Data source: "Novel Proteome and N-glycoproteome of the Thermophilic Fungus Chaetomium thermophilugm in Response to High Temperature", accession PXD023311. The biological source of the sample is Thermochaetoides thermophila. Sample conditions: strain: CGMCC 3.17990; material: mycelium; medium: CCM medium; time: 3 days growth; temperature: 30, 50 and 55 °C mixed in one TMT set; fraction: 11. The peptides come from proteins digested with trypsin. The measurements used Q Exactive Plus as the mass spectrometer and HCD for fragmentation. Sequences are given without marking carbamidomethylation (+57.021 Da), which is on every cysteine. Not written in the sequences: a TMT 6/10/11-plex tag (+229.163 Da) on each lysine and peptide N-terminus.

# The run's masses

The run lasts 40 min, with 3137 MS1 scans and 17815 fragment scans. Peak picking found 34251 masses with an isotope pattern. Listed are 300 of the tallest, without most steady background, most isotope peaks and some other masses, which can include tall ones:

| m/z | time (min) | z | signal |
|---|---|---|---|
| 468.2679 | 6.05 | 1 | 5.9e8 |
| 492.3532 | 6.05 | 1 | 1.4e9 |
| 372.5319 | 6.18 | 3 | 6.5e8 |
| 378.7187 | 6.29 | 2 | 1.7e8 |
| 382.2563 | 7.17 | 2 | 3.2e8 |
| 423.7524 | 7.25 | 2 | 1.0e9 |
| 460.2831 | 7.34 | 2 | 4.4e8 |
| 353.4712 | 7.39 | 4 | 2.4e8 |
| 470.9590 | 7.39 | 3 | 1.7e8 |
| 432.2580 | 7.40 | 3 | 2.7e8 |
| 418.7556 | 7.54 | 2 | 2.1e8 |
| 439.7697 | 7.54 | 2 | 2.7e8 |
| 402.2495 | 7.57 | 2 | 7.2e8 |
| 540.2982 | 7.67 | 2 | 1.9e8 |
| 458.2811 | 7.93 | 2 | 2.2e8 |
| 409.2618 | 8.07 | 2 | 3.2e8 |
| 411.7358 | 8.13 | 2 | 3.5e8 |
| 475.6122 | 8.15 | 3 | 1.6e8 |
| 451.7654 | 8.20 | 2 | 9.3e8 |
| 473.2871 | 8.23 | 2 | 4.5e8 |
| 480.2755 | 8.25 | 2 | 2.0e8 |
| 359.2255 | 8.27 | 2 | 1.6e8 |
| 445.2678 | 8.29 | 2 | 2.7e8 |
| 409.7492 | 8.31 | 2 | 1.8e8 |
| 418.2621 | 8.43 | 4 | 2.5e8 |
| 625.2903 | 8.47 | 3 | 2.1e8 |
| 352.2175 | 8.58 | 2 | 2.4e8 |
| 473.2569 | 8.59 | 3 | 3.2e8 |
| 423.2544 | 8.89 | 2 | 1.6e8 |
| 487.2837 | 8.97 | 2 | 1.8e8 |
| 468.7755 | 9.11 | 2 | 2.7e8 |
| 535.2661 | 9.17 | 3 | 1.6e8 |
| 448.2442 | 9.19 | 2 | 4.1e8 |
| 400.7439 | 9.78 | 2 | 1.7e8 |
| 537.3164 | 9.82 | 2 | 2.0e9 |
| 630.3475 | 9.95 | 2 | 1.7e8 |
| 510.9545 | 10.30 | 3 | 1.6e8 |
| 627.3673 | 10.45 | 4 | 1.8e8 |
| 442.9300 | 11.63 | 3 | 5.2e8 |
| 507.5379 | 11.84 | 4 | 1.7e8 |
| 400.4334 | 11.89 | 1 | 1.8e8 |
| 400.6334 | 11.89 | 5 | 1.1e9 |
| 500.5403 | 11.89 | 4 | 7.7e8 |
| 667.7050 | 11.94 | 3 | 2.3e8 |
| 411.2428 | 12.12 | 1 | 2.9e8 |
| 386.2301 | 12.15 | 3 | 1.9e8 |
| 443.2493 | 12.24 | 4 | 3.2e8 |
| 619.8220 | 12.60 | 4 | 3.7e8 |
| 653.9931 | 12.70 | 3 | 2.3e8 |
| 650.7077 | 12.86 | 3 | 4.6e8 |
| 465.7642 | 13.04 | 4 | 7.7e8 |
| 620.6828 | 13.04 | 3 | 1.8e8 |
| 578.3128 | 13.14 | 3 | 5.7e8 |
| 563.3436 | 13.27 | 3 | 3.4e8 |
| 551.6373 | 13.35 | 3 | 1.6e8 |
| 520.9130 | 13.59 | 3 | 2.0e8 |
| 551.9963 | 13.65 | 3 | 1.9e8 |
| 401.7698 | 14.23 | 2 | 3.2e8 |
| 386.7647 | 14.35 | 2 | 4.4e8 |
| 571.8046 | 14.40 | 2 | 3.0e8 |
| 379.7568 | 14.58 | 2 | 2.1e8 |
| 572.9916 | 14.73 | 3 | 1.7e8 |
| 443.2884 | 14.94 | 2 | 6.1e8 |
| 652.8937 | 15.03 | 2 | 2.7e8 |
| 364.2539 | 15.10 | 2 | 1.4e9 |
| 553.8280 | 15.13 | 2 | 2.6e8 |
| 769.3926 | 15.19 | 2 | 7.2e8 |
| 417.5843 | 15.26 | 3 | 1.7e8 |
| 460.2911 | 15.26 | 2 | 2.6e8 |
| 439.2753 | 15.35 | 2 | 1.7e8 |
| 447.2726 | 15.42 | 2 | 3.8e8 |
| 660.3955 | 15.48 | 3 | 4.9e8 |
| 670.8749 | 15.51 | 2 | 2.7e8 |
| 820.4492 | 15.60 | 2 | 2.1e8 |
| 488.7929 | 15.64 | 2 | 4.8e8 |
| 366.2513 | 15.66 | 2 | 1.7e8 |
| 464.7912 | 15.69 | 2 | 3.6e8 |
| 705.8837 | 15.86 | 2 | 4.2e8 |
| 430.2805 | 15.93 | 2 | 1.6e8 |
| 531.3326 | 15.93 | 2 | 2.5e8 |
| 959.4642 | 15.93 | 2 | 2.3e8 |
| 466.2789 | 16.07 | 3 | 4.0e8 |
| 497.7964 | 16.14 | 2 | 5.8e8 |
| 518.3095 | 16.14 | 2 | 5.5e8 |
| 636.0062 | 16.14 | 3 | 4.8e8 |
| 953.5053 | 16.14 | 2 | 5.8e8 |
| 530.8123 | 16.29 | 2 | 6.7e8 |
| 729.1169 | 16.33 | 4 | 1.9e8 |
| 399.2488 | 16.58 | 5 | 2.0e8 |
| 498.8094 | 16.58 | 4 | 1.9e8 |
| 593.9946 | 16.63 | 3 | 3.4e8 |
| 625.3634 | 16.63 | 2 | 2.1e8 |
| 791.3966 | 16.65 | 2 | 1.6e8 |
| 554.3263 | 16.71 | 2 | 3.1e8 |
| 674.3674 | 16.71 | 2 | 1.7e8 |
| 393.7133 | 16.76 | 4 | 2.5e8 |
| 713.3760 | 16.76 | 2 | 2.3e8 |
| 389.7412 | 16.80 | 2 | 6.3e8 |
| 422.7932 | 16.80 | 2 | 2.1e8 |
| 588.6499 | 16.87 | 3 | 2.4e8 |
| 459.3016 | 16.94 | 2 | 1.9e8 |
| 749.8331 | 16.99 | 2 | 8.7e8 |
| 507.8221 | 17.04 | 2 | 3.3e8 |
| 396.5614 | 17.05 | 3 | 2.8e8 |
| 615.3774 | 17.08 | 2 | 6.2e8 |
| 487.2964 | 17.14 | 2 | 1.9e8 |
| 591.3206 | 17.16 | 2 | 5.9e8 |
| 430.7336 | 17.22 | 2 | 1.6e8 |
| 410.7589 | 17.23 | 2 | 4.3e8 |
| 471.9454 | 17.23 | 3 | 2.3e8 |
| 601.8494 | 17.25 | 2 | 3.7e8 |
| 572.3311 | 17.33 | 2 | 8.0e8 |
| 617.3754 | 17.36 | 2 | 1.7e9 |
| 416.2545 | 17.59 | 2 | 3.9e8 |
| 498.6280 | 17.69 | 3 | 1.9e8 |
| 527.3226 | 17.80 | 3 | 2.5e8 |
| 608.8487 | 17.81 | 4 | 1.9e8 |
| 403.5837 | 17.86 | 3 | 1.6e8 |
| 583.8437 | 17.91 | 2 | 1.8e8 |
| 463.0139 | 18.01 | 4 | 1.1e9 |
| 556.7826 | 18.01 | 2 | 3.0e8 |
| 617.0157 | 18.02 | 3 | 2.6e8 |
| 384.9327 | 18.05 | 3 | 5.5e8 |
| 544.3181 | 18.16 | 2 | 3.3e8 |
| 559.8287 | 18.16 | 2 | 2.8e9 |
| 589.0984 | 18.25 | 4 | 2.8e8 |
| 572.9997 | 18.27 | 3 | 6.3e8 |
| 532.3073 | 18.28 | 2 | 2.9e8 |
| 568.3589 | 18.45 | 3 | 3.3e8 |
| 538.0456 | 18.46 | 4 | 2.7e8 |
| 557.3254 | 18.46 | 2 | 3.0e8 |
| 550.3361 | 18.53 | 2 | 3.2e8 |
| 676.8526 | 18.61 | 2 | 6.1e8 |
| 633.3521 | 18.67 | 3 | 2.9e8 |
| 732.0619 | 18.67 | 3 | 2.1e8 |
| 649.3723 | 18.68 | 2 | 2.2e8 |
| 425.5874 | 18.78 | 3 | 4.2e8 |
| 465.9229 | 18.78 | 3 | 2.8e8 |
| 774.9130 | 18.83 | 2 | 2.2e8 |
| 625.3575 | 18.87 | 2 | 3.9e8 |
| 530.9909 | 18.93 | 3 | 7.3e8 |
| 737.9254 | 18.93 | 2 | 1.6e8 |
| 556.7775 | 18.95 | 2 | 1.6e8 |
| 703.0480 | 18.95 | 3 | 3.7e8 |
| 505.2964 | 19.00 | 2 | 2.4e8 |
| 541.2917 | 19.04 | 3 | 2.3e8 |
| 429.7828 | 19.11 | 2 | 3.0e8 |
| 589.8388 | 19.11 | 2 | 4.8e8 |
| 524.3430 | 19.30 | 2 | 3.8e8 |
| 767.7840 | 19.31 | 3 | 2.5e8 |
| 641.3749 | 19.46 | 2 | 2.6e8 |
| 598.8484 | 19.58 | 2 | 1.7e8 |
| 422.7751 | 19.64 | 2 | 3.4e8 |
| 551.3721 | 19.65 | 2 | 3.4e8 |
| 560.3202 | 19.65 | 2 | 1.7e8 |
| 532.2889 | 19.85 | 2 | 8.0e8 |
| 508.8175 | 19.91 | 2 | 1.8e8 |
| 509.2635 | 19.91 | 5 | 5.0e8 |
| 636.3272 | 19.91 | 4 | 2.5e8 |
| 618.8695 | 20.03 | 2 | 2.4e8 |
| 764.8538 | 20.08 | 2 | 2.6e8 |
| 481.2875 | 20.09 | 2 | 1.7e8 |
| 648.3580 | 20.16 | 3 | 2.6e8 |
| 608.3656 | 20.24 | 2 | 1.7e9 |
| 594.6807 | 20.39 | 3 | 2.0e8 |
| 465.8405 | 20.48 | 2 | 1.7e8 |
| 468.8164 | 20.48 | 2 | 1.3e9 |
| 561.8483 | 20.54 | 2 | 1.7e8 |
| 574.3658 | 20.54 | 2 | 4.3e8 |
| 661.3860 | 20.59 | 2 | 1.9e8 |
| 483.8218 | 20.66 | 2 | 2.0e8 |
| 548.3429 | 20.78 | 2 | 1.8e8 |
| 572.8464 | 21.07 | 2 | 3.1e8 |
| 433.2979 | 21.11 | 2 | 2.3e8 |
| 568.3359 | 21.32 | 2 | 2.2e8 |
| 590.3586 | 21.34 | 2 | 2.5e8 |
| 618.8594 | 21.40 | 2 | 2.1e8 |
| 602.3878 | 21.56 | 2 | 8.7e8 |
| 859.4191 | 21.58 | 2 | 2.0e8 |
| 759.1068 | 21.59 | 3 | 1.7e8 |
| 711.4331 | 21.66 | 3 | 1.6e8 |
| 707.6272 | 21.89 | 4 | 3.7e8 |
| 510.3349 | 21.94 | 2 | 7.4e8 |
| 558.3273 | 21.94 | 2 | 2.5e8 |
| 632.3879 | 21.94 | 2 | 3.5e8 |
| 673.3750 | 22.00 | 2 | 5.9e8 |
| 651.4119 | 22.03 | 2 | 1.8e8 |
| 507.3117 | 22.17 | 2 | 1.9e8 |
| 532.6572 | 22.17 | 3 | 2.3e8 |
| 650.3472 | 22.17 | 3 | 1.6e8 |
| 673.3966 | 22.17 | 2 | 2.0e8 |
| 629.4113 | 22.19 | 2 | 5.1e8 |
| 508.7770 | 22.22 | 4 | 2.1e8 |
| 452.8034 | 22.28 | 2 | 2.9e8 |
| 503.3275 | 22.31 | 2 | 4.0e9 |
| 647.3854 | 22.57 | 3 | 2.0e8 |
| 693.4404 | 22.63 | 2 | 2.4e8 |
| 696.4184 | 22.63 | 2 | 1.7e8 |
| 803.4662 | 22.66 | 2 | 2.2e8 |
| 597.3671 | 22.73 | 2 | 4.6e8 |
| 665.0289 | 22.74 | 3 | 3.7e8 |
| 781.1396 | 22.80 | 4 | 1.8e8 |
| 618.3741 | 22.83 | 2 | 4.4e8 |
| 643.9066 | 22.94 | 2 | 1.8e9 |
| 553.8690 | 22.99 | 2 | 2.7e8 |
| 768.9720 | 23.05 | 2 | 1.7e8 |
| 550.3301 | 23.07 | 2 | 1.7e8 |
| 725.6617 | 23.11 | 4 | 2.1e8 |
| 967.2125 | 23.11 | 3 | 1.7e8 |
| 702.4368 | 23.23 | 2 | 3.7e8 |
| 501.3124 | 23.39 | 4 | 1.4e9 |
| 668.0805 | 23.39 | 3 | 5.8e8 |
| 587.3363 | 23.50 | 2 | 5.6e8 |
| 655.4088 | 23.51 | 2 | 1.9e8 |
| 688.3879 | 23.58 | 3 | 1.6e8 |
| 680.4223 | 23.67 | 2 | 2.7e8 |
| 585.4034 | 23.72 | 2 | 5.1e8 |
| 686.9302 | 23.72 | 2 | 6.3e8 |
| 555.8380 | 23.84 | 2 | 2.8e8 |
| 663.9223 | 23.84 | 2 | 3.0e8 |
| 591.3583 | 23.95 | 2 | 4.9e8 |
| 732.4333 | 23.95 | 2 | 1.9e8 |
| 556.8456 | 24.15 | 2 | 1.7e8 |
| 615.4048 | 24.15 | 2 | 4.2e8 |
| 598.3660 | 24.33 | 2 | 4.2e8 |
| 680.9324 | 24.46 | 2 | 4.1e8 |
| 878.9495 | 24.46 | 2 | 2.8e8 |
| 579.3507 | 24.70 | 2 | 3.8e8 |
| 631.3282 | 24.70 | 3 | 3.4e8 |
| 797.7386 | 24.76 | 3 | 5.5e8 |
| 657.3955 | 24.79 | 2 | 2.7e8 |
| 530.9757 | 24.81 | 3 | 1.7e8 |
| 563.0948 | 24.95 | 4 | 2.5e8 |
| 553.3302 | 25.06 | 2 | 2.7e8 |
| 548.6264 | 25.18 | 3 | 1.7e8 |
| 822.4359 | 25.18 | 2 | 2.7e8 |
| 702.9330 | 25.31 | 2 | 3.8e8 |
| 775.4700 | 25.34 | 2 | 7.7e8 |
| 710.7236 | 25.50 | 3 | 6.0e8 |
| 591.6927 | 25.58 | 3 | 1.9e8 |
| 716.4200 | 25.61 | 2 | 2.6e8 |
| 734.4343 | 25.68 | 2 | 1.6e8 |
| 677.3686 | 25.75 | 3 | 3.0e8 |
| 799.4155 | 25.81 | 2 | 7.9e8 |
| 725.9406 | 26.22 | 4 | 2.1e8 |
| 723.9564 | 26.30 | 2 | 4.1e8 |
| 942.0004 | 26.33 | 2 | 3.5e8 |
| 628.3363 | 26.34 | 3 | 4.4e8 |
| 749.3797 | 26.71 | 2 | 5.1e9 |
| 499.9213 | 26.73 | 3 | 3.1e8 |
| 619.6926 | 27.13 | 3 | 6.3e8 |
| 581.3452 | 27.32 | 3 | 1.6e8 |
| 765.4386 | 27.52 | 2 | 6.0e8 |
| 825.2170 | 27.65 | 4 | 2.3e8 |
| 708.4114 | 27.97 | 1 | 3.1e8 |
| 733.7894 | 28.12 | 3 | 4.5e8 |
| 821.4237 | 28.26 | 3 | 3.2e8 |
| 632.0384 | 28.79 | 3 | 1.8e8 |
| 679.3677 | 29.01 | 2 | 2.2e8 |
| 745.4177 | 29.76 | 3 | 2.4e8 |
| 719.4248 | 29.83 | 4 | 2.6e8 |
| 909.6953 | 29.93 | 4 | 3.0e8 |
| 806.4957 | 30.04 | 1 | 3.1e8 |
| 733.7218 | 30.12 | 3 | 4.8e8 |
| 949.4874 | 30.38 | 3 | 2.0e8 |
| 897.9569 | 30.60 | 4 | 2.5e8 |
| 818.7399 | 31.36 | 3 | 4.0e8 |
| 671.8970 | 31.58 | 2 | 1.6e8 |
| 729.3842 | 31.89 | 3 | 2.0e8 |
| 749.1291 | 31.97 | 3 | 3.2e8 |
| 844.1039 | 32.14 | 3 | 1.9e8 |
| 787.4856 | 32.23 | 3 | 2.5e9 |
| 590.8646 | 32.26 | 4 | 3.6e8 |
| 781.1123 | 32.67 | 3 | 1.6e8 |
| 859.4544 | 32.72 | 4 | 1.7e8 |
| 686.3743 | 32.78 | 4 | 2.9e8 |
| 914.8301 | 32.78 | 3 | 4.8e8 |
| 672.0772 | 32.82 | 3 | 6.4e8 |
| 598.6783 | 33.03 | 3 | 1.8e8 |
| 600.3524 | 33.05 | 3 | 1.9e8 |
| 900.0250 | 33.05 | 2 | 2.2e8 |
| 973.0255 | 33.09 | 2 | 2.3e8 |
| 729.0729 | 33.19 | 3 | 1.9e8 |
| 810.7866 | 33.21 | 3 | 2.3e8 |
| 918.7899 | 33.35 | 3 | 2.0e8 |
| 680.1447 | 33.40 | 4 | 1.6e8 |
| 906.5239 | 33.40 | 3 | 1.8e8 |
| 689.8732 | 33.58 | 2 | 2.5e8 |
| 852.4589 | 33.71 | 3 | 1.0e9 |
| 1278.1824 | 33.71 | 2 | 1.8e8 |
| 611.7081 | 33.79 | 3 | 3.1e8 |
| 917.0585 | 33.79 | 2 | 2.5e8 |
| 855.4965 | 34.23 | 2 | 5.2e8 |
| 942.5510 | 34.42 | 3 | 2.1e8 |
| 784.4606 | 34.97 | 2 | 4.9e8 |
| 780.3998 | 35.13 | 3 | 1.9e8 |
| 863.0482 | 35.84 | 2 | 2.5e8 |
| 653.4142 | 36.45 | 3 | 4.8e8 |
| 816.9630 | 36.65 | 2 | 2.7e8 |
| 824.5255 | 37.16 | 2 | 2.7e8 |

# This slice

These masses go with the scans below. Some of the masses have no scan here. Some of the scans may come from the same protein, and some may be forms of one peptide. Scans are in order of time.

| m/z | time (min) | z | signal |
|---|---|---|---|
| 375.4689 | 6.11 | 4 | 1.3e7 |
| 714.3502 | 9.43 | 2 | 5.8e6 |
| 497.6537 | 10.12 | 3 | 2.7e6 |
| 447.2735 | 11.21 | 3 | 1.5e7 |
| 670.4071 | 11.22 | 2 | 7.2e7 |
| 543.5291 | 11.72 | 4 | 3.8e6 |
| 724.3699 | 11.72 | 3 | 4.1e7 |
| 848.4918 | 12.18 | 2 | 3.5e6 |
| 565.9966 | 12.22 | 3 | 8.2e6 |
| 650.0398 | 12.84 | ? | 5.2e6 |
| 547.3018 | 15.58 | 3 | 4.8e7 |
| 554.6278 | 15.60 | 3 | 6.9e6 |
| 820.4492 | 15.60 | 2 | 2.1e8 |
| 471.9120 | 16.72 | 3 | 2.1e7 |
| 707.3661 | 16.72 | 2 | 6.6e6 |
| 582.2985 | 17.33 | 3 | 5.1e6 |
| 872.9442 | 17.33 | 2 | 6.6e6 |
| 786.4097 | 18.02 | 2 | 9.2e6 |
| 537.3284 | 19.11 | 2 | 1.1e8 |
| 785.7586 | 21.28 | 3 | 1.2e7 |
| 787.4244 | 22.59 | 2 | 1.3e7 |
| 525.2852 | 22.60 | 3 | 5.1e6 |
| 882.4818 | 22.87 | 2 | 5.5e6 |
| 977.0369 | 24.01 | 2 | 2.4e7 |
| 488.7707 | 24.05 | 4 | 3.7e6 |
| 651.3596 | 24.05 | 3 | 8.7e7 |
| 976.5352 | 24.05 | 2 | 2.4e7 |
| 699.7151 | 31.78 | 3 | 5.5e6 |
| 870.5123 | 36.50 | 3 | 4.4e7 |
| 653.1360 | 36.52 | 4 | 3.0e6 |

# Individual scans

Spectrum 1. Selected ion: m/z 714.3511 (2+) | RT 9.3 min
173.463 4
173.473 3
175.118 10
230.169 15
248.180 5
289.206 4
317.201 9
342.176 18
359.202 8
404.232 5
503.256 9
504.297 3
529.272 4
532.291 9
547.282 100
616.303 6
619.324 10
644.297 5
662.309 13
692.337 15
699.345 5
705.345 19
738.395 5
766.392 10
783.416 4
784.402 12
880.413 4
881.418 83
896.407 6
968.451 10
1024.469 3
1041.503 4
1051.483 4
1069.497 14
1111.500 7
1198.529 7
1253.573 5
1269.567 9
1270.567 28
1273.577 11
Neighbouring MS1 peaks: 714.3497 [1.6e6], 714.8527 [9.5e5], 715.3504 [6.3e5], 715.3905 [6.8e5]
Assignment: SSQSFN(+0.98)STPSR
Confidence in the match: firm, 99%
Source protein: Acetolactate synthase (CTHT_0031330, G0S4K5, Chaetomium thermophilum)
Peak assignments: 175.12 [y1], 230.17 [tag ion], 289.21 [a1], 317.20 [b1], 342.18 [y3-NH3], 359.20 [y3], 404.23 [b2], 504.30 [a3], 529.27 [y5-H2O], 532.29 [b3], 547.28 [y5], 619.32 [b4], 644.30 [y6-H2O], 662.31 [y6], 705.35 [parent-H2O 2+], 738.40 [a5], 766.39 [b5], 881.42 [b6], 896.41 [y8], 968.45 [b7], 1024.47 [y9], 1041.50 [a8], 1051.48 [b8-H2O], 1069.50 [b8], 1111.50 [y10], 1253.57 [b10]

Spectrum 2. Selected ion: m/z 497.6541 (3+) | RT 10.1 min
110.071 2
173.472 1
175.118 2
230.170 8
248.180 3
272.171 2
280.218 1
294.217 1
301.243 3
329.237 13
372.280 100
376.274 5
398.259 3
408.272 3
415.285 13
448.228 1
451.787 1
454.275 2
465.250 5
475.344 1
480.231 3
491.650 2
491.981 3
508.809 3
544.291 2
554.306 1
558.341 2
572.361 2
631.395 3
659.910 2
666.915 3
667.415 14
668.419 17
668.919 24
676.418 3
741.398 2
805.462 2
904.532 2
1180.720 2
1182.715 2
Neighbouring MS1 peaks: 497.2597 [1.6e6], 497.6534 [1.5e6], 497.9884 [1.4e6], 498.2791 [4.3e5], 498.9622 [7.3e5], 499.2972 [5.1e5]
Assignment: KVESNVK
Confidence in the match: good, 90%
Source protein: Amine oxidase (CTHT_0016800, G0S2D0, Chaetomium thermophilum)
Peak assignments: 230.17 [tag ion], 294.22 [b1 2+], 376.27 [y1], 408.27 [b3 2+], 451.79 [b4 2+], 475.34 [y2], 491.65 [parent-H2O 3+], 491.98 [parent-NH3 3+], 508.81 [b5 2+], 558.34 [b6 2+], 572.36 [y3-NH3], 676.42 [y4], 805.46 [y5], 904.53 [y6]

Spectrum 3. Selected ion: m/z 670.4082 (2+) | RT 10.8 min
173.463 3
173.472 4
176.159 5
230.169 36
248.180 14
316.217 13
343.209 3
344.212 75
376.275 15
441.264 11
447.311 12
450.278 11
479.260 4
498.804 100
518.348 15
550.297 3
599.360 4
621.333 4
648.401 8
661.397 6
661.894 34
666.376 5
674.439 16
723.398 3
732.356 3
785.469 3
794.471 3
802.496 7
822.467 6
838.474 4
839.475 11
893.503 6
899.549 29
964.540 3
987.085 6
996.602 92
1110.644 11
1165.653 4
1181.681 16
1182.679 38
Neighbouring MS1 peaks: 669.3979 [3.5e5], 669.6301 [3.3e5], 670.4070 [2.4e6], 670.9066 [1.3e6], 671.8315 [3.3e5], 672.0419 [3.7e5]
Assignment: NPPQGVAAK
Confidence in the match: firm, 99%
Source protein: Dienelactone hydrolase domain-containing protein (CTHT_0013300, G0S1E4, Chaetomium thermophilum)
Peak assignments: 230.17 [tag ion], 316.22 [a1], 344.21 [b1], 376.28 [y1], 441.26 [b2], 447.31 [y2], 450.28 [y7 2+], 479.26 [internal-PPQGV], 498.80 [y8 2+], 518.35 [y3], 550.30 [internal-PPQGVA], 661.40 [parent-H2O 2+], 661.89 [parent-NH3 2+], 666.38 [b4], 674.44 [y5], 723.40 [b5], 785.47 [y6-NH3], 794.47 [a6], 802.50 [y6], 822.47 [b6], 893.50 [b7], 899.55 [y7], 964.54 [b8], 996.60 [y8]

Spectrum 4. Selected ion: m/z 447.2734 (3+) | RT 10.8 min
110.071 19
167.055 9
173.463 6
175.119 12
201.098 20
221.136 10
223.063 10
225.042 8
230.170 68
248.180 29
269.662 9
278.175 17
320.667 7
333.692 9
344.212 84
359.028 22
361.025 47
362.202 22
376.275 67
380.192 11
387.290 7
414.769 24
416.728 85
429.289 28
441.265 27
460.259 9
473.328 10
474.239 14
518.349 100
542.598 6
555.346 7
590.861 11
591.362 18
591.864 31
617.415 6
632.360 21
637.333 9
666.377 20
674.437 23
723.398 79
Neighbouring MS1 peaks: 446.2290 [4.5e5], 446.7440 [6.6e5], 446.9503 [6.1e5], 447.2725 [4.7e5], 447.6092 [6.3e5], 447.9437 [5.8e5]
The same neutral mass as scan 3, at another charge and at about the same time. Recurring here: scan 3's b1, b2, b4, b5, y1, y3 and y5.
Assignment: NPPQGVAAK
Confidence in the match: firm, 99%
Source protein: Dienelactone hydrolase domain-containing protein (CTHT_0013300, G0S1E4, Chaetomium thermophilum)
Peak assignments: 230.17 [tag ion], 344.21 [b1], 376.28 [y1], 380.19 [internal-PPQG], 441.27 [b2], 518.35 [y3], 617.42 [y4], 666.38 [b4], 674.44 [y5], 723.40 [b5]

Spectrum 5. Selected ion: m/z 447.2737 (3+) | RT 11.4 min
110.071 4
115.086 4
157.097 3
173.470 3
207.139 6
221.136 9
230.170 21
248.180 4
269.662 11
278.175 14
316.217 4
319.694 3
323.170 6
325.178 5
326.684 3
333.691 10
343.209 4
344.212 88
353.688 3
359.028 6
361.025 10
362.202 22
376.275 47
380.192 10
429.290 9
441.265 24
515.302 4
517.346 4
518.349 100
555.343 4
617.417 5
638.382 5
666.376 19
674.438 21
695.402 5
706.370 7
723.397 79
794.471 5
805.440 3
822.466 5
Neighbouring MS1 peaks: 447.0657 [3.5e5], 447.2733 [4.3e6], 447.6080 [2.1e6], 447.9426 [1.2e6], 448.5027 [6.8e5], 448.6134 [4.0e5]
Same precursor as scan 4. Recurring here: that scan's b1, b2, b4, b5, y1, y3, y4 and y5.
Assignment: NPPQGVAAK
Confidence in the match: firm, 99%
Source protein: Dienelactone hydrolase domain-containing protein (CTHT_0013300, G0S1E4, Chaetomium thermophilum)
Peak assignments: 157.10 [internal-GV], 230.17 [tag ion], 316.22 [a1], 323.17 [internal-PPQ], 344.21 [b1], 376.28 [y1], 380.19 [internal-PPQG], 441.27 [b2], 518.35 [y3], 617.42 [y4], 638.38 [a4], 666.38 [b4], 674.44 [y5], 695.40 [a5], 706.37 [b5-NH3], 723.40 [b5], 794.47 [a6], 805.44 [b6-NH3], 822.47 [b6]

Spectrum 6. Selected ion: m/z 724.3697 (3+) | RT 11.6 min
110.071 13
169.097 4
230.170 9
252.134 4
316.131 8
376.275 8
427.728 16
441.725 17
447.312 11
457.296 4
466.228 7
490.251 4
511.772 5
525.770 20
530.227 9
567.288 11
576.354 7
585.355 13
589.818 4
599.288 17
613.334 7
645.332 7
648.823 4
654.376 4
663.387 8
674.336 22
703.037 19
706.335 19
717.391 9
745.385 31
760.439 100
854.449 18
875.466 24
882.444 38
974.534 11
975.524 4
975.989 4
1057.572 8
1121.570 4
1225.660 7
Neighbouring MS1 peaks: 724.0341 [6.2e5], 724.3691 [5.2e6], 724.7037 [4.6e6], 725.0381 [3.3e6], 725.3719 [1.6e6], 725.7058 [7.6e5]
Assignment: VGAQCHPAM(+15.99)VDPSEAK
Confidence in the match: firm, 99%
Source protein: Dienelactone hydrolase domain-containing protein (CTHT_0013300, G0S1E4, Chaetomium thermophilum)
Peak assignments: 110.07 [imm. H], 169.10 [internal-PA], 230.17 [tag ion], 316.13 [internal-PAM(+15.99)], 376.28 [y1], 441.73 [b6 2+], 447.31 [y2], 457.30 [b3], 490.25 [b7 2+], 525.77 [b8 2+], 530.23 [internal-PAM(+15.99)VD], 576.35 [y3], 585.36 [b4], 599.29 [b9 2+], 613.33 [y10-CH4SO 2+], 645.33 [y10 2+], 648.82 [b10 2+], 663.39 [y4], 703.04 [parent-CH4SO 3+], 706.34 [b11 2+], 717.39 [a5], 745.39 [b5], 760.44 [y5], 854.45 [a6], 875.47 [y6], 882.44 [b6], 974.53 [y7], 1057.57 [y8-CH4SO], 1121.57 [y8], 1225.66 [y10-CH4SO]

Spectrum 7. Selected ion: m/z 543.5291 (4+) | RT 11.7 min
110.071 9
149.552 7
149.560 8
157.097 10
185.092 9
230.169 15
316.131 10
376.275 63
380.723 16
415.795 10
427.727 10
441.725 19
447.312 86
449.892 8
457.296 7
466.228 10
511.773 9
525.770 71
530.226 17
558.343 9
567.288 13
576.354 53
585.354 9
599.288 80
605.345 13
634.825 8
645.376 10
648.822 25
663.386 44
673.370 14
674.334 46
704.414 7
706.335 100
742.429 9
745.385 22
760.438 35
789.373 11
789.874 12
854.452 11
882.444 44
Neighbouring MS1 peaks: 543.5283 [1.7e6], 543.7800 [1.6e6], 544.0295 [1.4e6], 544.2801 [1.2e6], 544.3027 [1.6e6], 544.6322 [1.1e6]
The same neutral mass as scan 6, in a different charge state and at about the same time. The peaks in common include scan 6's b9 2+, b10 2+, b11 2+, y1, y2, y3, y4 and y5.
Assignment: VGAQCHPAM(+15.99)VDPSEAK
Confidence in the match: firm, 99%
Source protein: Dienelactone hydrolase domain-containing protein (CTHT_0013300, G0S1E4, Chaetomium thermophilum)
Peak assignments: 110.07 [imm. H], 157.10 [internal-PS-CO], 185.09 [internal-PS], 230.17 [tag ion], 316.13 [internal-PAM(+15.99)], 376.28 [y1], 380.72 [y5 2+], 441.73 [b6 2+], 447.31 [y2], 457.30 [b3], 525.77 [b8 2+], 530.23 [internal-PAM(+15.99)VD], 558.34 [y3-H2O], 576.35 [y3], 585.35 [b4], 599.29 [b9 2+], 645.38 [y4-H2O], 648.82 [b10 2+], 663.39 [y4], 706.34 [b11 2+], 742.43 [y5-H2O], 745.39 [b5], 760.44 [y5], 789.37 [b13-H2O 2+], 789.87 [b13-H2O 2+ isotope], 854.45 [a6], 882.44 [b6]

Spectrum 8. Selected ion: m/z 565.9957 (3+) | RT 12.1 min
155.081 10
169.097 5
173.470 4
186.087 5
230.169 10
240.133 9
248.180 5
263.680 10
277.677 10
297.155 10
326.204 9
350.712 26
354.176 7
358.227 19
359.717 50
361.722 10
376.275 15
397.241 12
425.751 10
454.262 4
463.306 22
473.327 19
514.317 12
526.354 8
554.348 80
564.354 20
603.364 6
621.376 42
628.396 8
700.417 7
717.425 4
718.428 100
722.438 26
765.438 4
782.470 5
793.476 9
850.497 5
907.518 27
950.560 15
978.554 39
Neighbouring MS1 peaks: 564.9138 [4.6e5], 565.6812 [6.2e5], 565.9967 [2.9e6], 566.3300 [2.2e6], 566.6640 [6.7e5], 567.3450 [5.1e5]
Assignment: QPVPAAGGAPGTSK
Confidence in the match: firm, 99%
Source protein: Protein GET1 (GET1, G0S1H2, Chaetomium thermophilum)
Peak assignments: 155.08 [internal-PG], 169.10 [internal-PA], 186.09 [internal-AGG], 230.17 [tag ion], 240.13 [internal-PAA], 297.16 [internal-PAAG], 350.71 [y5-H2O 2+], 354.18 [internal-PAAGG], 358.23 [b1], 359.72 [y5 2+], 376.28 [y1], 463.31 [y2], 526.35 [a3], 554.35 [b3], 564.35 [y3], 603.36 [y4-H2O], 621.38 [y4], 700.42 [y5-H2O], 718.43 [y5], 722.44 [b5], 793.48 [b6], 850.50 [b7], 907.52 [b8], 950.56 [a9], 978.55 [b9]

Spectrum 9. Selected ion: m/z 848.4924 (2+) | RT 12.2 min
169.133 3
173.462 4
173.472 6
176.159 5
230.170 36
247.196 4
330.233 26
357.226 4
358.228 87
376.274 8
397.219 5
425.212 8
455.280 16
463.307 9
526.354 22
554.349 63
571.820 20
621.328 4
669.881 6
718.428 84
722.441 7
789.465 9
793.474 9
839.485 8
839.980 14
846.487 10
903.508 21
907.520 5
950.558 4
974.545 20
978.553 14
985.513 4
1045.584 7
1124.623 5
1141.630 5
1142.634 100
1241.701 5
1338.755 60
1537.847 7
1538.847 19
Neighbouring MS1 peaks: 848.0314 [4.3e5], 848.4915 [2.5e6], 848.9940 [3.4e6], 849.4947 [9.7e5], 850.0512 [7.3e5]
The same neutral mass as scan 8, at another charge and at about the same time. The peaks in common include that scan's b3, b5, b6, b8, b9, y1, y2 and y5.
Assignment: QPVPAAGGAPGTSK
Confidence in the match: firm, 99%
Source protein: Protein GET1 (GET1, G0S1H2, Chaetomium thermophilum)
Peak assignments: 230.17 [tag ion], 330.23 [a1], 358.23 [b1], 376.27 [y1], 425.21 [internal-PAAGGA], 455.28 [b2], 463.31 [y2], 526.35 [a3], 554.35 [b3], 571.82 [y11 2+], 669.88 [y13 2+], 718.43 [y5], 722.44 [b5], 789.47 [y6], 793.47 [b6], 839.49 [parent-H2O 2+], 839.98 [parent-NH3 2+], 846.49 [y7], 903.51 [y8], 907.52 [b8], 950.56 [a9], 974.55 [y9], 978.55 [b9], 1045.58 [y10], 1124.62 [y11-H2O], 1142.63 [y11], 1241.70 [y12], 1338.76 [y13]

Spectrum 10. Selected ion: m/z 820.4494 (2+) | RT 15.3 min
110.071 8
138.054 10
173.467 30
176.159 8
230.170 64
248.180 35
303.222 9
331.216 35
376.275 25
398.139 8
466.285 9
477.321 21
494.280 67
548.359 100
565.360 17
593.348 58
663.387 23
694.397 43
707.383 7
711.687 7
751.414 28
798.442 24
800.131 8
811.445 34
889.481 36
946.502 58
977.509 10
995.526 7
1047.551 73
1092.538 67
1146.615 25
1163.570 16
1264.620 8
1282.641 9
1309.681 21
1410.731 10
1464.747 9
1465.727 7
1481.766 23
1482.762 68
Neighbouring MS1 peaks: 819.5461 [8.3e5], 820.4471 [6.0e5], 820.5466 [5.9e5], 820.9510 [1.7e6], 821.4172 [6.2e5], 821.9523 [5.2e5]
Assignment: TYVTGPEDATK
Confidence in the match: firm, 99%
Source protein: Dienelactone hydrolase domain-containing protein (CTHT_0013300, G0S1E4, Chaetomium thermophilum)
Peak assignments: 230.17 [tag ion], 303.22 [a1], 331.22 [b1], 376.28 [y1], 466.29 [a2], 477.32 [y2], 494.28 [b2], 548.36 [y3], 593.35 [b3], 663.39 [y4], 694.40 [b4], 751.41 [b5], 811.45 [parent-H2O 2+], 889.48 [y6], 946.50 [y7], 977.51 [b7], 1047.55 [y8], 1092.54 [b8], 1146.62 [y9], 1163.57 [b9], 1264.62 [b10], 1309.68 [y10]

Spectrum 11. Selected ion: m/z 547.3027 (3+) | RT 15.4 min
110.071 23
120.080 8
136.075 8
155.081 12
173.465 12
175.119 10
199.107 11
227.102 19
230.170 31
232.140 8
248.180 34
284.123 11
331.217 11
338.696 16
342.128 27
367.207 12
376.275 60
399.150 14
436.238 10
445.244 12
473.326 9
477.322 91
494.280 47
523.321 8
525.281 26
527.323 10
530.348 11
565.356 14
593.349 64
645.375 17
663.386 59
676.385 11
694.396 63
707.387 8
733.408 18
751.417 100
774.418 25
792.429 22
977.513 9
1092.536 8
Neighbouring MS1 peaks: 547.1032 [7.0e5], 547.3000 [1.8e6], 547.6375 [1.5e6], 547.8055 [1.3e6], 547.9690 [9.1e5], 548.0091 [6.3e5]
Same neutral mass as scan 10, at another charge and at about the same time. Recurring here: scan 10's b3, b4, b5, b7, b8, y1, y2 and y4.
Assignment: TYVTGPEDATK
Confidence in the match: firm, 99%
Source protein: Dienelactone hydrolase domain-containing protein (CTHT_0013300, G0S1E4, Chaetomium thermophilum)
Peak assignments: 136.08 [imm. Y], 155.08 [internal-GP], 199.11 [internal-PE-CO], 227.10 [internal-PE], 230.17 [tag ion], 284.12 [internal-GPE], 331.22 [b1], 342.13 [internal-PED], 376.28 [y1], 399.15 [internal-GPED], 436.24 [y6-H2O 2+], 445.24 [y6 2+], 477.32 [y2], 494.28 [b2], 530.35 [y3-H2O], 565.36 [a3], 593.35 [b3], 645.38 [y4-H2O], 663.39 [y4], 676.39 [b4-H2O], 694.40 [b4], 733.41 [b5-H2O], 751.42 [b5], 774.42 [y5-H2O], 792.43 [y5], 977.51 [b7], 1092.54 [b8]

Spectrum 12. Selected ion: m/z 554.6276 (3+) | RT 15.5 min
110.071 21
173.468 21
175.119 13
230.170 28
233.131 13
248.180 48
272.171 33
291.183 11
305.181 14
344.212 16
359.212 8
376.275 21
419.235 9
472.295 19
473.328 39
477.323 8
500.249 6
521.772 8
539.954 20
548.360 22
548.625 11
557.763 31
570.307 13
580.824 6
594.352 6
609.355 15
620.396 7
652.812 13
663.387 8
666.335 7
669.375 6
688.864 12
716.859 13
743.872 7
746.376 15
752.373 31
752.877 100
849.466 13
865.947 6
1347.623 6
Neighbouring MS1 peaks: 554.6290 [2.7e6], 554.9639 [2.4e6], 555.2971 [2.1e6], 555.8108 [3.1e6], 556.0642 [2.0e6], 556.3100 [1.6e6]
Assignment: TYVTGPEDATK with a sodium ion in place of a proton (+21.982 Da); the site is not settled
Confidence in the match: tentative, 40%
Source protein: Dienelactone hydrolase domain-containing protein (CTHT_0013300, G0S1E4, Chaetomium thermophilum), if the peptide is right
Peak assignments: 230.17 [tag ion], 376.28 [y1], 477.32 [y2], 548.36 [y3], 548.63 [parent-H2O 3+], 663.39 [y4], 666.34 [y10 2+]

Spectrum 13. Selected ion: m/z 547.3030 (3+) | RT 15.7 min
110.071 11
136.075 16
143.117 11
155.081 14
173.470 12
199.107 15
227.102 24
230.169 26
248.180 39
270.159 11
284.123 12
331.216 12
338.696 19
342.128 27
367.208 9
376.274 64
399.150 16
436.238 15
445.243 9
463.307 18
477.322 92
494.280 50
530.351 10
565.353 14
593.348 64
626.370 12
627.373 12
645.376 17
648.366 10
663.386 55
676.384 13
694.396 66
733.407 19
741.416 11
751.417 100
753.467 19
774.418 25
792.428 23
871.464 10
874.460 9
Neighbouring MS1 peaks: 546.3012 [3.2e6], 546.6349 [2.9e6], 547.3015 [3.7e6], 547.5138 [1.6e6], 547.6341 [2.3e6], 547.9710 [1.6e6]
The same precursor as scan 11 and at about the same time. Shared peaks include that scan's b3, b4, b5, y1, y2, y4, y5 and y6 2+.
Assignment: TYVTGPEDATK
Confidence in the match: firm, 99%
Source protein: Dienelactone hydrolase domain-containing protein (CTHT_0013300, G0S1E4, Chaetomium thermophilum)
Peak assignments: 136.08 [imm. Y], 155.08 [internal-GP], 199.11 [internal-PE-CO], 227.10 [internal-PE], 230.17 [tag ion], 284.12 [internal-GPE], 331.22 [b1], 342.13 [internal-PED], 376.27 [y1], 399.15 [internal-GPED], 436.24 [y6-H2O 2+], 445.24 [y6 2+], 477.32 [y2], 494.28 [b2], 530.35 [y3-H2O], 565.35 [a3], 593.35 [b3], 645.38 [y4-H2O], 663.39 [y4], 676.38 [b4-H2O], 694.40 [b4], 733.41 [b5-H2O], 751.42 [b5], 774.42 [y5-H2O], 792.43 [y5], 871.46 [y6-H2O]

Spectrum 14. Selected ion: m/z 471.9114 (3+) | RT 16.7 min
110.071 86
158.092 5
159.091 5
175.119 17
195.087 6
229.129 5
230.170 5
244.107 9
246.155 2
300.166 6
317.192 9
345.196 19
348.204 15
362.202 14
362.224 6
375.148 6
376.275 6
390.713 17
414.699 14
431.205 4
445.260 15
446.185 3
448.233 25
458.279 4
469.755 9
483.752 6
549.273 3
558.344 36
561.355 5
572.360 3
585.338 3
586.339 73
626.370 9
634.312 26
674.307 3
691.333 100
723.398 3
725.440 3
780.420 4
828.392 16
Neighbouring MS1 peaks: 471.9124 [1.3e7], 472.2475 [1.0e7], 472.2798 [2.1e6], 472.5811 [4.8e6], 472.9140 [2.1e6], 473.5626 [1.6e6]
Assignment: DQIHGWMAAR
Confidence in the match: firm, 98%
Source protein: Dienelactone hydrolase domain-containing protein (CTHT_0013300, G0S1E4, Chaetomium thermophilum)
Peak assignments: 110.07 [imm. H], 158.09 [y1-NH3], 159.09 [imm. W], 175.12 [y1], 195.09 [internal-HG], 229.13 [y2-NH3], 230.17 [tag ion], 244.11 [internal-GW], 246.16 [y2], 300.17 [y3-NH3], 317.19 [y3], 345.20 [b1], 362.20 [b4 2+], 375.15 [internal-GWM], 390.71 [b5 2+], 414.70 [y7 2+], 431.21 [y4-NH3], 445.26 [a2], 446.19 [internal-GWMA], 448.23 [y4], 483.75 [b6 2+], 549.27 [b7 2+], 558.34 [a3], 586.34 [b3], 634.31 [y5], 674.31 [y6-NH3], 691.33 [y6], 723.40 [b4], 780.42 [b5], 828.39 [y7]

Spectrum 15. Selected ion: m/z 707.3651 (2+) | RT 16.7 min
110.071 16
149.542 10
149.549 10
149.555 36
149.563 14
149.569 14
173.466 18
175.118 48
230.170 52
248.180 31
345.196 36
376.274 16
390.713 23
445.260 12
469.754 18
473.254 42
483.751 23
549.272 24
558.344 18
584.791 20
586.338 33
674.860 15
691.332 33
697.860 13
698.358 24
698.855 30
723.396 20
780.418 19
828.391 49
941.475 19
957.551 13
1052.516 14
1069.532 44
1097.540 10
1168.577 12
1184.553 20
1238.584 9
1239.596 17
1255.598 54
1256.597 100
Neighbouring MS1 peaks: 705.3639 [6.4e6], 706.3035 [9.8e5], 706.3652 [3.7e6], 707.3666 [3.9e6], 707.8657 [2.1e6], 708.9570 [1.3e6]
The same neutral mass as scan 14, in a different charge state and at about the same time. The peaks in common include that scan's b4, b5, b5 2+, b6 2+, b7 2+, y1, y6 and y7.
Assignment: DQIHGWMAAR
Confidence in the match: firm, 99%
Source protein: Dienelactone hydrolase domain-containing protein (CTHT_0013300, G0S1E4, Chaetomium thermophilum)
Peak assignments: 110.07 [imm. H], 175.12 [y1], 230.17 [tag ion], 345.20 [b1], 390.71 [b5 2+], 445.26 [a2], 473.25 [b2], 483.75 [b6 2+], 549.27 [b7 2+], 558.34 [a3], 584.79 [b8 2+], 586.34 [b3], 691.33 [y6], 698.36 [parent-H2O 2+], 698.86 [parent-NH3 2+], 723.40 [b4], 780.42 [b5], 828.39 [y7], 941.48 [y8], 1052.52 [y9-NH3], 1069.53 [y9], 1097.54 [b7], 1168.58 [b8]

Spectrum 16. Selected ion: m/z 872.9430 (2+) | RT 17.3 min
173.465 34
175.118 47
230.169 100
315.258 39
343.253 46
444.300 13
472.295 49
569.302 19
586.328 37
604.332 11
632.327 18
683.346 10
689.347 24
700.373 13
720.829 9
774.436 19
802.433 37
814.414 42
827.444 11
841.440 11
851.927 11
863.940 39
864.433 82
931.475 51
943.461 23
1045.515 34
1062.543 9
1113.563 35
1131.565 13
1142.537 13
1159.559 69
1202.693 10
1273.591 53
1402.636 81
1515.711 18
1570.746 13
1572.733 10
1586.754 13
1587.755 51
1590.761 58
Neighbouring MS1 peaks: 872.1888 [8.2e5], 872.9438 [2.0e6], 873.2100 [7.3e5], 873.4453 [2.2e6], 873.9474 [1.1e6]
Assignment: IECGLENNPNSIR
Confidence in the match: firm, 99%
Source protein: Putative paired amphipathic helix protein (CTHT_0054930, G0SBV5, Chaetomium thermophilum)
Peak assignments: 175.12 [y1], 230.17 [tag ion], 315.26 [a1], 343.25 [b1], 444.30 [a2], 472.30 [b2], 569.30 [y5-NH3], 586.33 [y5], 604.33 [a3], 632.33 [b3], 683.35 [y6-NH3], 689.35 [b4], 700.37 [y6], 774.44 [a5], 802.43 [b5], 814.41 [y7], 863.94 [parent-H2O 2+], 864.43 [parent-NH3 2+], 931.48 [b6], 943.46 [y8], 1045.52 [b7], 1113.56 [y10], 1131.57 [a8], 1142.54 [b8-NH3], 1159.56 [b8], 1273.59 [y11], 1402.64 [y12]

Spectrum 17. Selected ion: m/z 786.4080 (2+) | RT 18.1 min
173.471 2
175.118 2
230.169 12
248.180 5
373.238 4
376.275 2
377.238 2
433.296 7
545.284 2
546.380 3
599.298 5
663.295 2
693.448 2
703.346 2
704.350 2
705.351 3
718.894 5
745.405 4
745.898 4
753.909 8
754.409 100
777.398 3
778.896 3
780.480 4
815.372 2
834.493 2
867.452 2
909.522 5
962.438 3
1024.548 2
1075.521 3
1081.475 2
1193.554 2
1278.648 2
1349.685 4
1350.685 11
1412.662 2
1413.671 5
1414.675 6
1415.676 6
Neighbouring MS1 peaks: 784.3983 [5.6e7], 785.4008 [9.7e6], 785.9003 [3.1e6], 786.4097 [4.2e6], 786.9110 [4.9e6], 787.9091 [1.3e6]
Assignment: GNM(+15.99)DESFIGK
Confidence in the match: good, 90%
Source protein: Acetolactate synthase (CTHT_0031330, G0S4K5, Chaetomium thermophilum)
Peak assignments: 230.17 [tag ion], 373.24 [a2], 376.28 [y1], 433.30 [y2], 546.38 [y3], 599.30 [b4-CH4SO], 663.30 [b4], 693.45 [y4], 754.41 [parent-CH4SO 2+], 777.40 [parent-H2O 2+], 780.48 [y5], 815.37 [b6-CH4SO], 909.52 [y6], 962.44 [b7-CH4SO], 1024.55 [y7], 1075.52 [b8-CH4SO]

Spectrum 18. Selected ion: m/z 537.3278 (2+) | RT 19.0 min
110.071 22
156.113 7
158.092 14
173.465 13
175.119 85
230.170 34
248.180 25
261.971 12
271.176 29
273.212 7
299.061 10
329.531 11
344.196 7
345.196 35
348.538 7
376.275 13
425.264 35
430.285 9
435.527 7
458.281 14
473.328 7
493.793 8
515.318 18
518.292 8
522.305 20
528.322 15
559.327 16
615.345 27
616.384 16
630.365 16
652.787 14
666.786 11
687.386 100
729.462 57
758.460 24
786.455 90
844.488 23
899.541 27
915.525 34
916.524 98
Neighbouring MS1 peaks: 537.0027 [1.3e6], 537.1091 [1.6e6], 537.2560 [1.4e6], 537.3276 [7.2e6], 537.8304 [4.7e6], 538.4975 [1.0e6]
Assignment: DITAGVLR
Confidence in the match: firm, 99%
Source protein: Acetolactate synthase (CTHT_0031330, G0S4K5, Chaetomium thermophilum)
Peak assignments: 158.09 [y1-NH3], 175.12 [y1], 230.17 [tag ion], 271.18 [y2-NH3], 345.20 [b1], 430.29 [a2], 458.28 [b2], 528.32 [parent-H2O 2+], 559.33 [b3], 630.37 [b4], 687.39 [b5], 729.46 [y7], 758.46 [a6], 786.46 [b6], 899.54 [b7]

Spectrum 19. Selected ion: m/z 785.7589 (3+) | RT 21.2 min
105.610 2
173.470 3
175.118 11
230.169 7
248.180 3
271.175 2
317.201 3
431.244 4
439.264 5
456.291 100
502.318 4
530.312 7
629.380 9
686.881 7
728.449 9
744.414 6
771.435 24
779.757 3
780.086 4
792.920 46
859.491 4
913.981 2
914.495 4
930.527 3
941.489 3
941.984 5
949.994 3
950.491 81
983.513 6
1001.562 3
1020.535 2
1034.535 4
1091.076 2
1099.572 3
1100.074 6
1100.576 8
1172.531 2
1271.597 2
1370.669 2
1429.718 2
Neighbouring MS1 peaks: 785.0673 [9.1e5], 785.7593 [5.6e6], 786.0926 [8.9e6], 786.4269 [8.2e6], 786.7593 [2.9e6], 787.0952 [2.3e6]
Assignment: SNVVVMAATNRPN(+0.98)SIDPALR
Confidence in the match: firm, 99%
Source protein: Putative cell division control protein (CTHT_0027280, G0S6Y2, Chaetomium thermophilum)
Peak assignments: 175.12 [y1], 230.17 [tag ion], 271.18 [y2-NH3], 317.20 [b1], 431.24 [b2], 439.26 [y4-NH3], 456.29 [y4], 502.32 [a3], 530.31 [b3], 629.38 [b4], 686.88 [b11 2+], 728.45 [b5], 771.44 [y7], 779.76 [parent-H2O 3+], 780.09 [parent-NH3 3+], 792.92 [b13 2+], 859.49 [b6], 930.53 [b7], 941.49 [b16-H2O 2+], 941.98 [b16-NH3 2+], 950.49 [b16 2+], 983.51 [y9], 1001.56 [b8], 1034.54 [b18 2+], 1091.08 [b19 2+]

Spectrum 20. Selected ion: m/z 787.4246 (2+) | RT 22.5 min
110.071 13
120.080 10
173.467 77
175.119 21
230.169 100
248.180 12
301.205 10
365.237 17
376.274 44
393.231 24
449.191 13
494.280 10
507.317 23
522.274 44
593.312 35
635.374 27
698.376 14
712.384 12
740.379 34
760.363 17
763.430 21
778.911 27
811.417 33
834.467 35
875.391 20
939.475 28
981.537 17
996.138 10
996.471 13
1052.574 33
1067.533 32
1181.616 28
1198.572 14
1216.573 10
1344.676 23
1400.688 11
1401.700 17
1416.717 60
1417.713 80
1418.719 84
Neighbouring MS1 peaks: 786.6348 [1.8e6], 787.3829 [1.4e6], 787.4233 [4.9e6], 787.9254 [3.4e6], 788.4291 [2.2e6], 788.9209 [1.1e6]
Assignment: YEAFAQQMK
Confidence in the match: firm, 99%
Source protein: Putative cell division control protein (CTHT_0027280, G0S6Y2, Chaetomium thermophilum)
Peak assignments: 120.08 [imm. F], 230.17 [tag ion], 365.24 [a1], 376.27 [y1], 393.23 [b1], 494.28 [a2], 507.32 [y2], 522.27 [b2], 593.31 [b3], 635.37 [y3], 712.38 [a4], 740.38 [b4], 763.43 [y4], 778.91 [parent-NH3 2+], 811.42 [b5], 834.47 [y5], 939.48 [b6], 981.54 [y6], 1052.57 [y7], 1067.53 [b7], 1181.62 [y8], 1198.57 [b8]

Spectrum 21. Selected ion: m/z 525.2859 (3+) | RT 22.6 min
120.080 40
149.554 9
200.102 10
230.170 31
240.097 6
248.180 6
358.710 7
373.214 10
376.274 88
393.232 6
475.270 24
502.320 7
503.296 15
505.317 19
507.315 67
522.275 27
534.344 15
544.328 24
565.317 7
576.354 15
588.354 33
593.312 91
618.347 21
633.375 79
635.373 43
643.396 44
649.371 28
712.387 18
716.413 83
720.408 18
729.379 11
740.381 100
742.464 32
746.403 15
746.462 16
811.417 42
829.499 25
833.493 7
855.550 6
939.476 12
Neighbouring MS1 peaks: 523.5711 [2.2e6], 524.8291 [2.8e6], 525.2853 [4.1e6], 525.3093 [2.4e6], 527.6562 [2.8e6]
Same neutral mass as scan 20, in a different charge state and at about the same time. The peaks in common include that scan's b2, b3, b4, b5, b6, y1, y2 and y3.
Assignment: YEAFAQQMK
Confidence in the match: firm, 99%
Source protein: Putative cell division control protein (CTHT_0027280, G0S6Y2, Chaetomium thermophilum)
Peak assignments: 120.08 [imm. F], 200.10 [internal-AQ], 230.17 [tag ion], 376.27 [y1], 393.23 [b1], 507.32 [y2], 522.28 [b2], 565.32 [a3], 593.31 [b3], 618.35 [y3-NH3], 635.37 [y3], 712.39 [a4], 740.38 [b4], 746.40 [y4-NH3], 811.42 [b5], 939.48 [b6]

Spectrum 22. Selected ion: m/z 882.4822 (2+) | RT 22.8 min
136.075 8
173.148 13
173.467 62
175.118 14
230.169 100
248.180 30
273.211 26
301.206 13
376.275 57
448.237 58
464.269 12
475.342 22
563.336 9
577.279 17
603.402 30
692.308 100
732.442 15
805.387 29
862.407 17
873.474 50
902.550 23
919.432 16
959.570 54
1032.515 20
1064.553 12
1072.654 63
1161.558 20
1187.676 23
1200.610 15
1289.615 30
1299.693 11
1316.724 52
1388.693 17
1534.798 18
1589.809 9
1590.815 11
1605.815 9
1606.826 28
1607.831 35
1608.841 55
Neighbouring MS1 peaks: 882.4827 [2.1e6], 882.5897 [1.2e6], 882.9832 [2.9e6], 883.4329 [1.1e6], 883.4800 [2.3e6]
Assignment: W(+31.99)EDIGGLEQVK
Confidence in the match: good, 90%
Source protein: Putative cell division control protein (CTHT_0027280, G0S6Y2, Chaetomium thermophilum)
Peak assignments: 230.17 [tag ion], 376.28 [y1], 448.24 [b1], 475.34 [y2], 577.28 [b2], 603.40 [y3], 692.31 [b3], 732.44 [y4], 805.39 [b4], 862.41 [b5], 873.47 [parent-H2O 2+], 902.55 [y6], 919.43 [b6], 959.57 [y7], 1032.52 [b7], 1072.65 [y8], 1161.56 [b8], 1187.68 [y9], 1289.62 [b9], 1299.69 [y10-NH3], 1316.72 [y10], 1388.69 [b10]

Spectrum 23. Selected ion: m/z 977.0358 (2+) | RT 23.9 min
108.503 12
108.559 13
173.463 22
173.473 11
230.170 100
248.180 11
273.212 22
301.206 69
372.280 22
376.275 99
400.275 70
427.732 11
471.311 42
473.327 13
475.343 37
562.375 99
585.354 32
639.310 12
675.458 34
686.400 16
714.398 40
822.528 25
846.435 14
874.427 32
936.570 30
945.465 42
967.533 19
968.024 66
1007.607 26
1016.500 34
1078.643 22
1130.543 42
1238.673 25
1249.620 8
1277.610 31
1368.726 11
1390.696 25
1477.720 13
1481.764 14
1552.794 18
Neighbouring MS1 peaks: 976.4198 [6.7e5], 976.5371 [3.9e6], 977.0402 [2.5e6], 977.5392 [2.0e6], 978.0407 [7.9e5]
Assignment: AVANECAANFISVK via the M+1 peak
Confidence in the match: firm, 99%
Source protein: Putative cell division control protein (CTHT_0027280, G0S6Y2, Chaetomium thermophilum)
Peak assignments: 230.17 [tag ion], 273.21 [a1], 301.21 [b1], 372.28 [a2], 376.28 [y1], 400.28 [b2], 471.31 [b3], 475.34 [y2], 562.38 [y3], 585.35 [b4], 675.46 [y4], 686.40 [a5], 714.40 [b5], 822.53 [y5], 846.44 [a6], 874.43 [b6], 936.57 [y6], 945.47 [b7], 967.53 [parent-H2O 2+], 968.02 [parent-NH3 2+], 1007.61 [y7], 1016.50 [b8], 1078.64 [y8], 1130.54 [b9], 1238.67 [y9], 1249.62 [a10], 1277.61 [b10], 1390.70 [b11], 1477.72 [b12], 1481.76 [y11], 1552.79 [y12]

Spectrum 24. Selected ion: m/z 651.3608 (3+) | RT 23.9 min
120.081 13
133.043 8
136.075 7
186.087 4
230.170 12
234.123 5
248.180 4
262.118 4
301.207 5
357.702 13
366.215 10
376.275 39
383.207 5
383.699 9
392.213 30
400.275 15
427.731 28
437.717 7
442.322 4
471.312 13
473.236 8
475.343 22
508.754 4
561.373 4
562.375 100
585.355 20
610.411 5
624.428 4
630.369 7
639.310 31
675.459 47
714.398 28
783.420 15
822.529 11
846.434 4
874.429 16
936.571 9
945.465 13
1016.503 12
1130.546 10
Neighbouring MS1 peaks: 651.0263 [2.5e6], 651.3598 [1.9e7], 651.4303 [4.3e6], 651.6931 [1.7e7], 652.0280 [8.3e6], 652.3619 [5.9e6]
Assignment: AVANECAANFISVK
Confidence in the match: firm, 99%
Source protein: Putative cell division control protein (CTHT_0027280, G0S6Y2, Chaetomium thermophilum)
Peak assignments: 120.08 [imm. F], 133.04 [imm. C(cam)], 186.09 [internal-AN], 230.17 [tag ion], 234.12 [internal-NF-CO], 262.12 [internal-NF], 301.21 [b1], 376.28 [y1], 400.28 [b2], 471.31 [b3], 475.34 [y2], 562.38 [y3], 585.36 [b4], 675.46 [y4], 714.40 [b5], 822.53 [y5], 846.43 [a6], 874.43 [b6], 936.57 [y6], 945.47 [b7], 1016.50 [b8], 1130.55 [b9]

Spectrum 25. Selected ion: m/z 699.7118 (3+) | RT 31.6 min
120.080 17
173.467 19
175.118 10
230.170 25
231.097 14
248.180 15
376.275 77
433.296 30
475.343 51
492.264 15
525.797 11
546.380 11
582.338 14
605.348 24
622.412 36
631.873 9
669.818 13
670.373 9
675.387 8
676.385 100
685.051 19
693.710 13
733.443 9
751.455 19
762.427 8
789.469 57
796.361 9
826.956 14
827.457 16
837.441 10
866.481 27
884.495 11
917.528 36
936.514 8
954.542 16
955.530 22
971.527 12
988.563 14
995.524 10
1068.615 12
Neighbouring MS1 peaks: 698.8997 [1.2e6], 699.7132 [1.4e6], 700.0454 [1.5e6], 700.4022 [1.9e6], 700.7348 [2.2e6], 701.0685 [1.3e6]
Assignment: FDLALQANEDEFVK
Confidence in the match: firm, 99%
Source protein: Protein CSN12 homolog (CTHT_0056910, G0SCE3, Chaetomium thermophilum)
Peak assignments: 120.08 [imm. F], 230.17 [tag ion], 376.28 [y1], 475.34 [y2], 492.26 [b2], 605.35 [b3], 622.41 [y3], 676.39 [b4], 693.71 [parent-H2O 3+], 733.44 [y4-H2O], 751.46 [y4], 789.47 [b5], 866.48 [y5], 917.53 [b6], 988.56 [b7], 995.52 [y6]

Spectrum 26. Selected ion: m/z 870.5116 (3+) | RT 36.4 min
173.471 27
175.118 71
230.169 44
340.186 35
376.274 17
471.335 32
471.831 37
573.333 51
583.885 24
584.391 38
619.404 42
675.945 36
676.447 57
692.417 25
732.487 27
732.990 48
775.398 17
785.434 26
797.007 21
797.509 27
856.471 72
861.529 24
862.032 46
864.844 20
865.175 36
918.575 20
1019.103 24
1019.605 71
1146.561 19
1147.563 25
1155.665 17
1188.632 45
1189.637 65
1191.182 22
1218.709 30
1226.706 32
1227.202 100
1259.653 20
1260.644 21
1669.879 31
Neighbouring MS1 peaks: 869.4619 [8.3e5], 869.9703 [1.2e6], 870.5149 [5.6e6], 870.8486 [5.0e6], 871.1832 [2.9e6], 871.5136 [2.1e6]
Assignment: AGLIKPQALIEELSDLVADR
Confidence in the match: firm, 99%
Source protein: Acetolactate synthase (CTHT_0031330, G0S4K5, Chaetomium thermophilum)
Peak assignments: 175.12 [y1], 230.17 [tag ion], 471.34 [b5 2+], 573.33 [y5], 583.89 [b7 2+], 584.39 [b4], 619.40 [b8 2+], 675.95 [b9 2+], 676.45 [b9 2+ isotope], 732.49 [b10 2+], 775.40 [y7], 797.01 [b11 2+], 797.51 [b11 2+ isotope], 861.53 [b12 2+], 862.03 [b12 2+ isotope], 864.84 [parent-NH3 3+], 865.18 [parent-NH3 3+ isotope], 1019.10 [b15 2+], 1146.56 [y10], 1147.56 [y10 isotope], 1259.65 [y11]

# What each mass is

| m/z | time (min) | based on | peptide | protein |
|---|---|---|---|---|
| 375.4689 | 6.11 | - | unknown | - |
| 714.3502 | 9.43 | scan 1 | SSQSFN(+0.98)STPSR | Acetolactate synthase (G0S4K5) |
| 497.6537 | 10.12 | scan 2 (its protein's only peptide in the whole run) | KVESNVK | Amine oxidase (G0S2D0) (rests on one peptide) |
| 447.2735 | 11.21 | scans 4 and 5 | NPPQGVAAK | Dienelactone hydrolase domain-containing protein (G0S1E4) |
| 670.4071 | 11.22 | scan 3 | NPPQGVAAK | Dienelactone hydrolase domain-containing protein (G0S1E4) |
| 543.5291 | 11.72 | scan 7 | VGAQCHPAM(+15.99)VDPSEAK | Dienelactone hydrolase domain-containing protein (G0S1E4) |
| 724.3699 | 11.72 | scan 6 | VGAQCHPAM(+15.99)VDPSEAK | Dienelactone hydrolase domain-containing protein (G0S1E4) |
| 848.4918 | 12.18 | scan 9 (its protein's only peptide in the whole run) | QPVPAAGGAPGTSK | GET1 (rests on one peptide) |
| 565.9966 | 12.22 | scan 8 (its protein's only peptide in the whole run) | QPVPAAGGAPGTSK | GET1 (rests on one peptide) |
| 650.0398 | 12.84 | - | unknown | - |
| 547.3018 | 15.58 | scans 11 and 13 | TYVTGPEDATK | Dienelactone hydrolase domain-containing protein (G0S1E4) |
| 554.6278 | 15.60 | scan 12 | TYVTGPEDATK + a sodium ion in place of a proton (+21.982 Da) (site open) (only a guess) | Dienelactone hydrolase domain-containing protein (G0S1E4), if the peptide is right |
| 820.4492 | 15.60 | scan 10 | TYVTGPEDATK | Dienelactone hydrolase domain-containing protein (G0S1E4) |
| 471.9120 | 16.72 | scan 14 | DQIHGWMAAR | Dienelactone hydrolase domain-containing protein (G0S1E4) |
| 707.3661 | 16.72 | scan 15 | DQIHGWMAAR | Dienelactone hydrolase domain-containing protein (G0S1E4) |
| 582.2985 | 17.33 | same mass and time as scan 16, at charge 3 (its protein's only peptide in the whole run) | IECGLENNPNSIR | Putative paired amphipathic helix protein (G0SBV5) (rests on one peptide) |
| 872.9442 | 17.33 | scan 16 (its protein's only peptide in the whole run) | IECGLENNPNSIR | Putative paired amphipathic helix protein (G0SBV5) (rests on one peptide) |
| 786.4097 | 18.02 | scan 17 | GNM(+15.99)DESFIGK | Acetolactate synthase (G0S4K5) |
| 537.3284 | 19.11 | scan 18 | DITAGVLR | Acetolactate synthase (G0S4K5) |
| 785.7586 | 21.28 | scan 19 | SNVVVMAATNRPN(+0.98)SIDPALR | Putative cell division control protein (G0S6Y2) |
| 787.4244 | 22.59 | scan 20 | YEAFAQQMK | Putative cell division control protein (G0S6Y2) |
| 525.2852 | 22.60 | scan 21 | YEAFAQQMK | Putative cell division control protein (G0S6Y2) |
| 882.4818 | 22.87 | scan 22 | W(+31.99)EDIGGLEQVK | Putative cell division control protein (G0S6Y2) |
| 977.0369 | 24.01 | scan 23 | AVANECAANFISVK via the M+1 peak | Putative cell division control protein (G0S6Y2) |
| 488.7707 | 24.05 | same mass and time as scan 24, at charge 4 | AVANECAANFISVK | Putative cell division control protein (G0S6Y2) |
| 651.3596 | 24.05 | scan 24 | AVANECAANFISVK | Putative cell division control protein (G0S6Y2) |
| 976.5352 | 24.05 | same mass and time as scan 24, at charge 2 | AVANECAANFISVK | Putative cell division control protein (G0S6Y2) |
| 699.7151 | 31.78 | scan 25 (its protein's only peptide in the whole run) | FDLALQANEDEFVK | Protein CSN12 homolog (G0SCE3) (rests on one peptide) |
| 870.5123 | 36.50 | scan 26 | AGLIKPQALIEELSDLVADR | Acetolactate synthase (G0S4K5) |
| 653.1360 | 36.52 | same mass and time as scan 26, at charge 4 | AGLIKPQALIEELSDLVADR | Acetolactate synthase (G0S4K5) |

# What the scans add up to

- Scans 1, 17, 18 and 26: 4 peptides of Acetolactate synthase (CTHT_0031330, G0S4K5, Chaetomium thermophilum). These scans cover residues 62-72, 86-95, 255-262 and 476-495 of its 696 residues.
- Scans 3, 4, 5, 6, 7, 10, 11, 13, 14 and 15: 4 peptides of Dienelactone hydrolase domain-containing protein (CTHT_0013300, G0S1E4, Chaetomium thermophilum). These scans cover residues 125-135, 201-209, 252-267 and 305-314 of its 347 residues. Scan 12 may belong here too.
- Scans 19, 20, 21, 22, 23 and 24: 4 peptides of Putative cell division control protein (CTHT_0027280, G0S6Y2, Chaetomium thermophilum). These scans cover residues 355-374, 493-503, 547-560 and 773-781 of its 819 residues.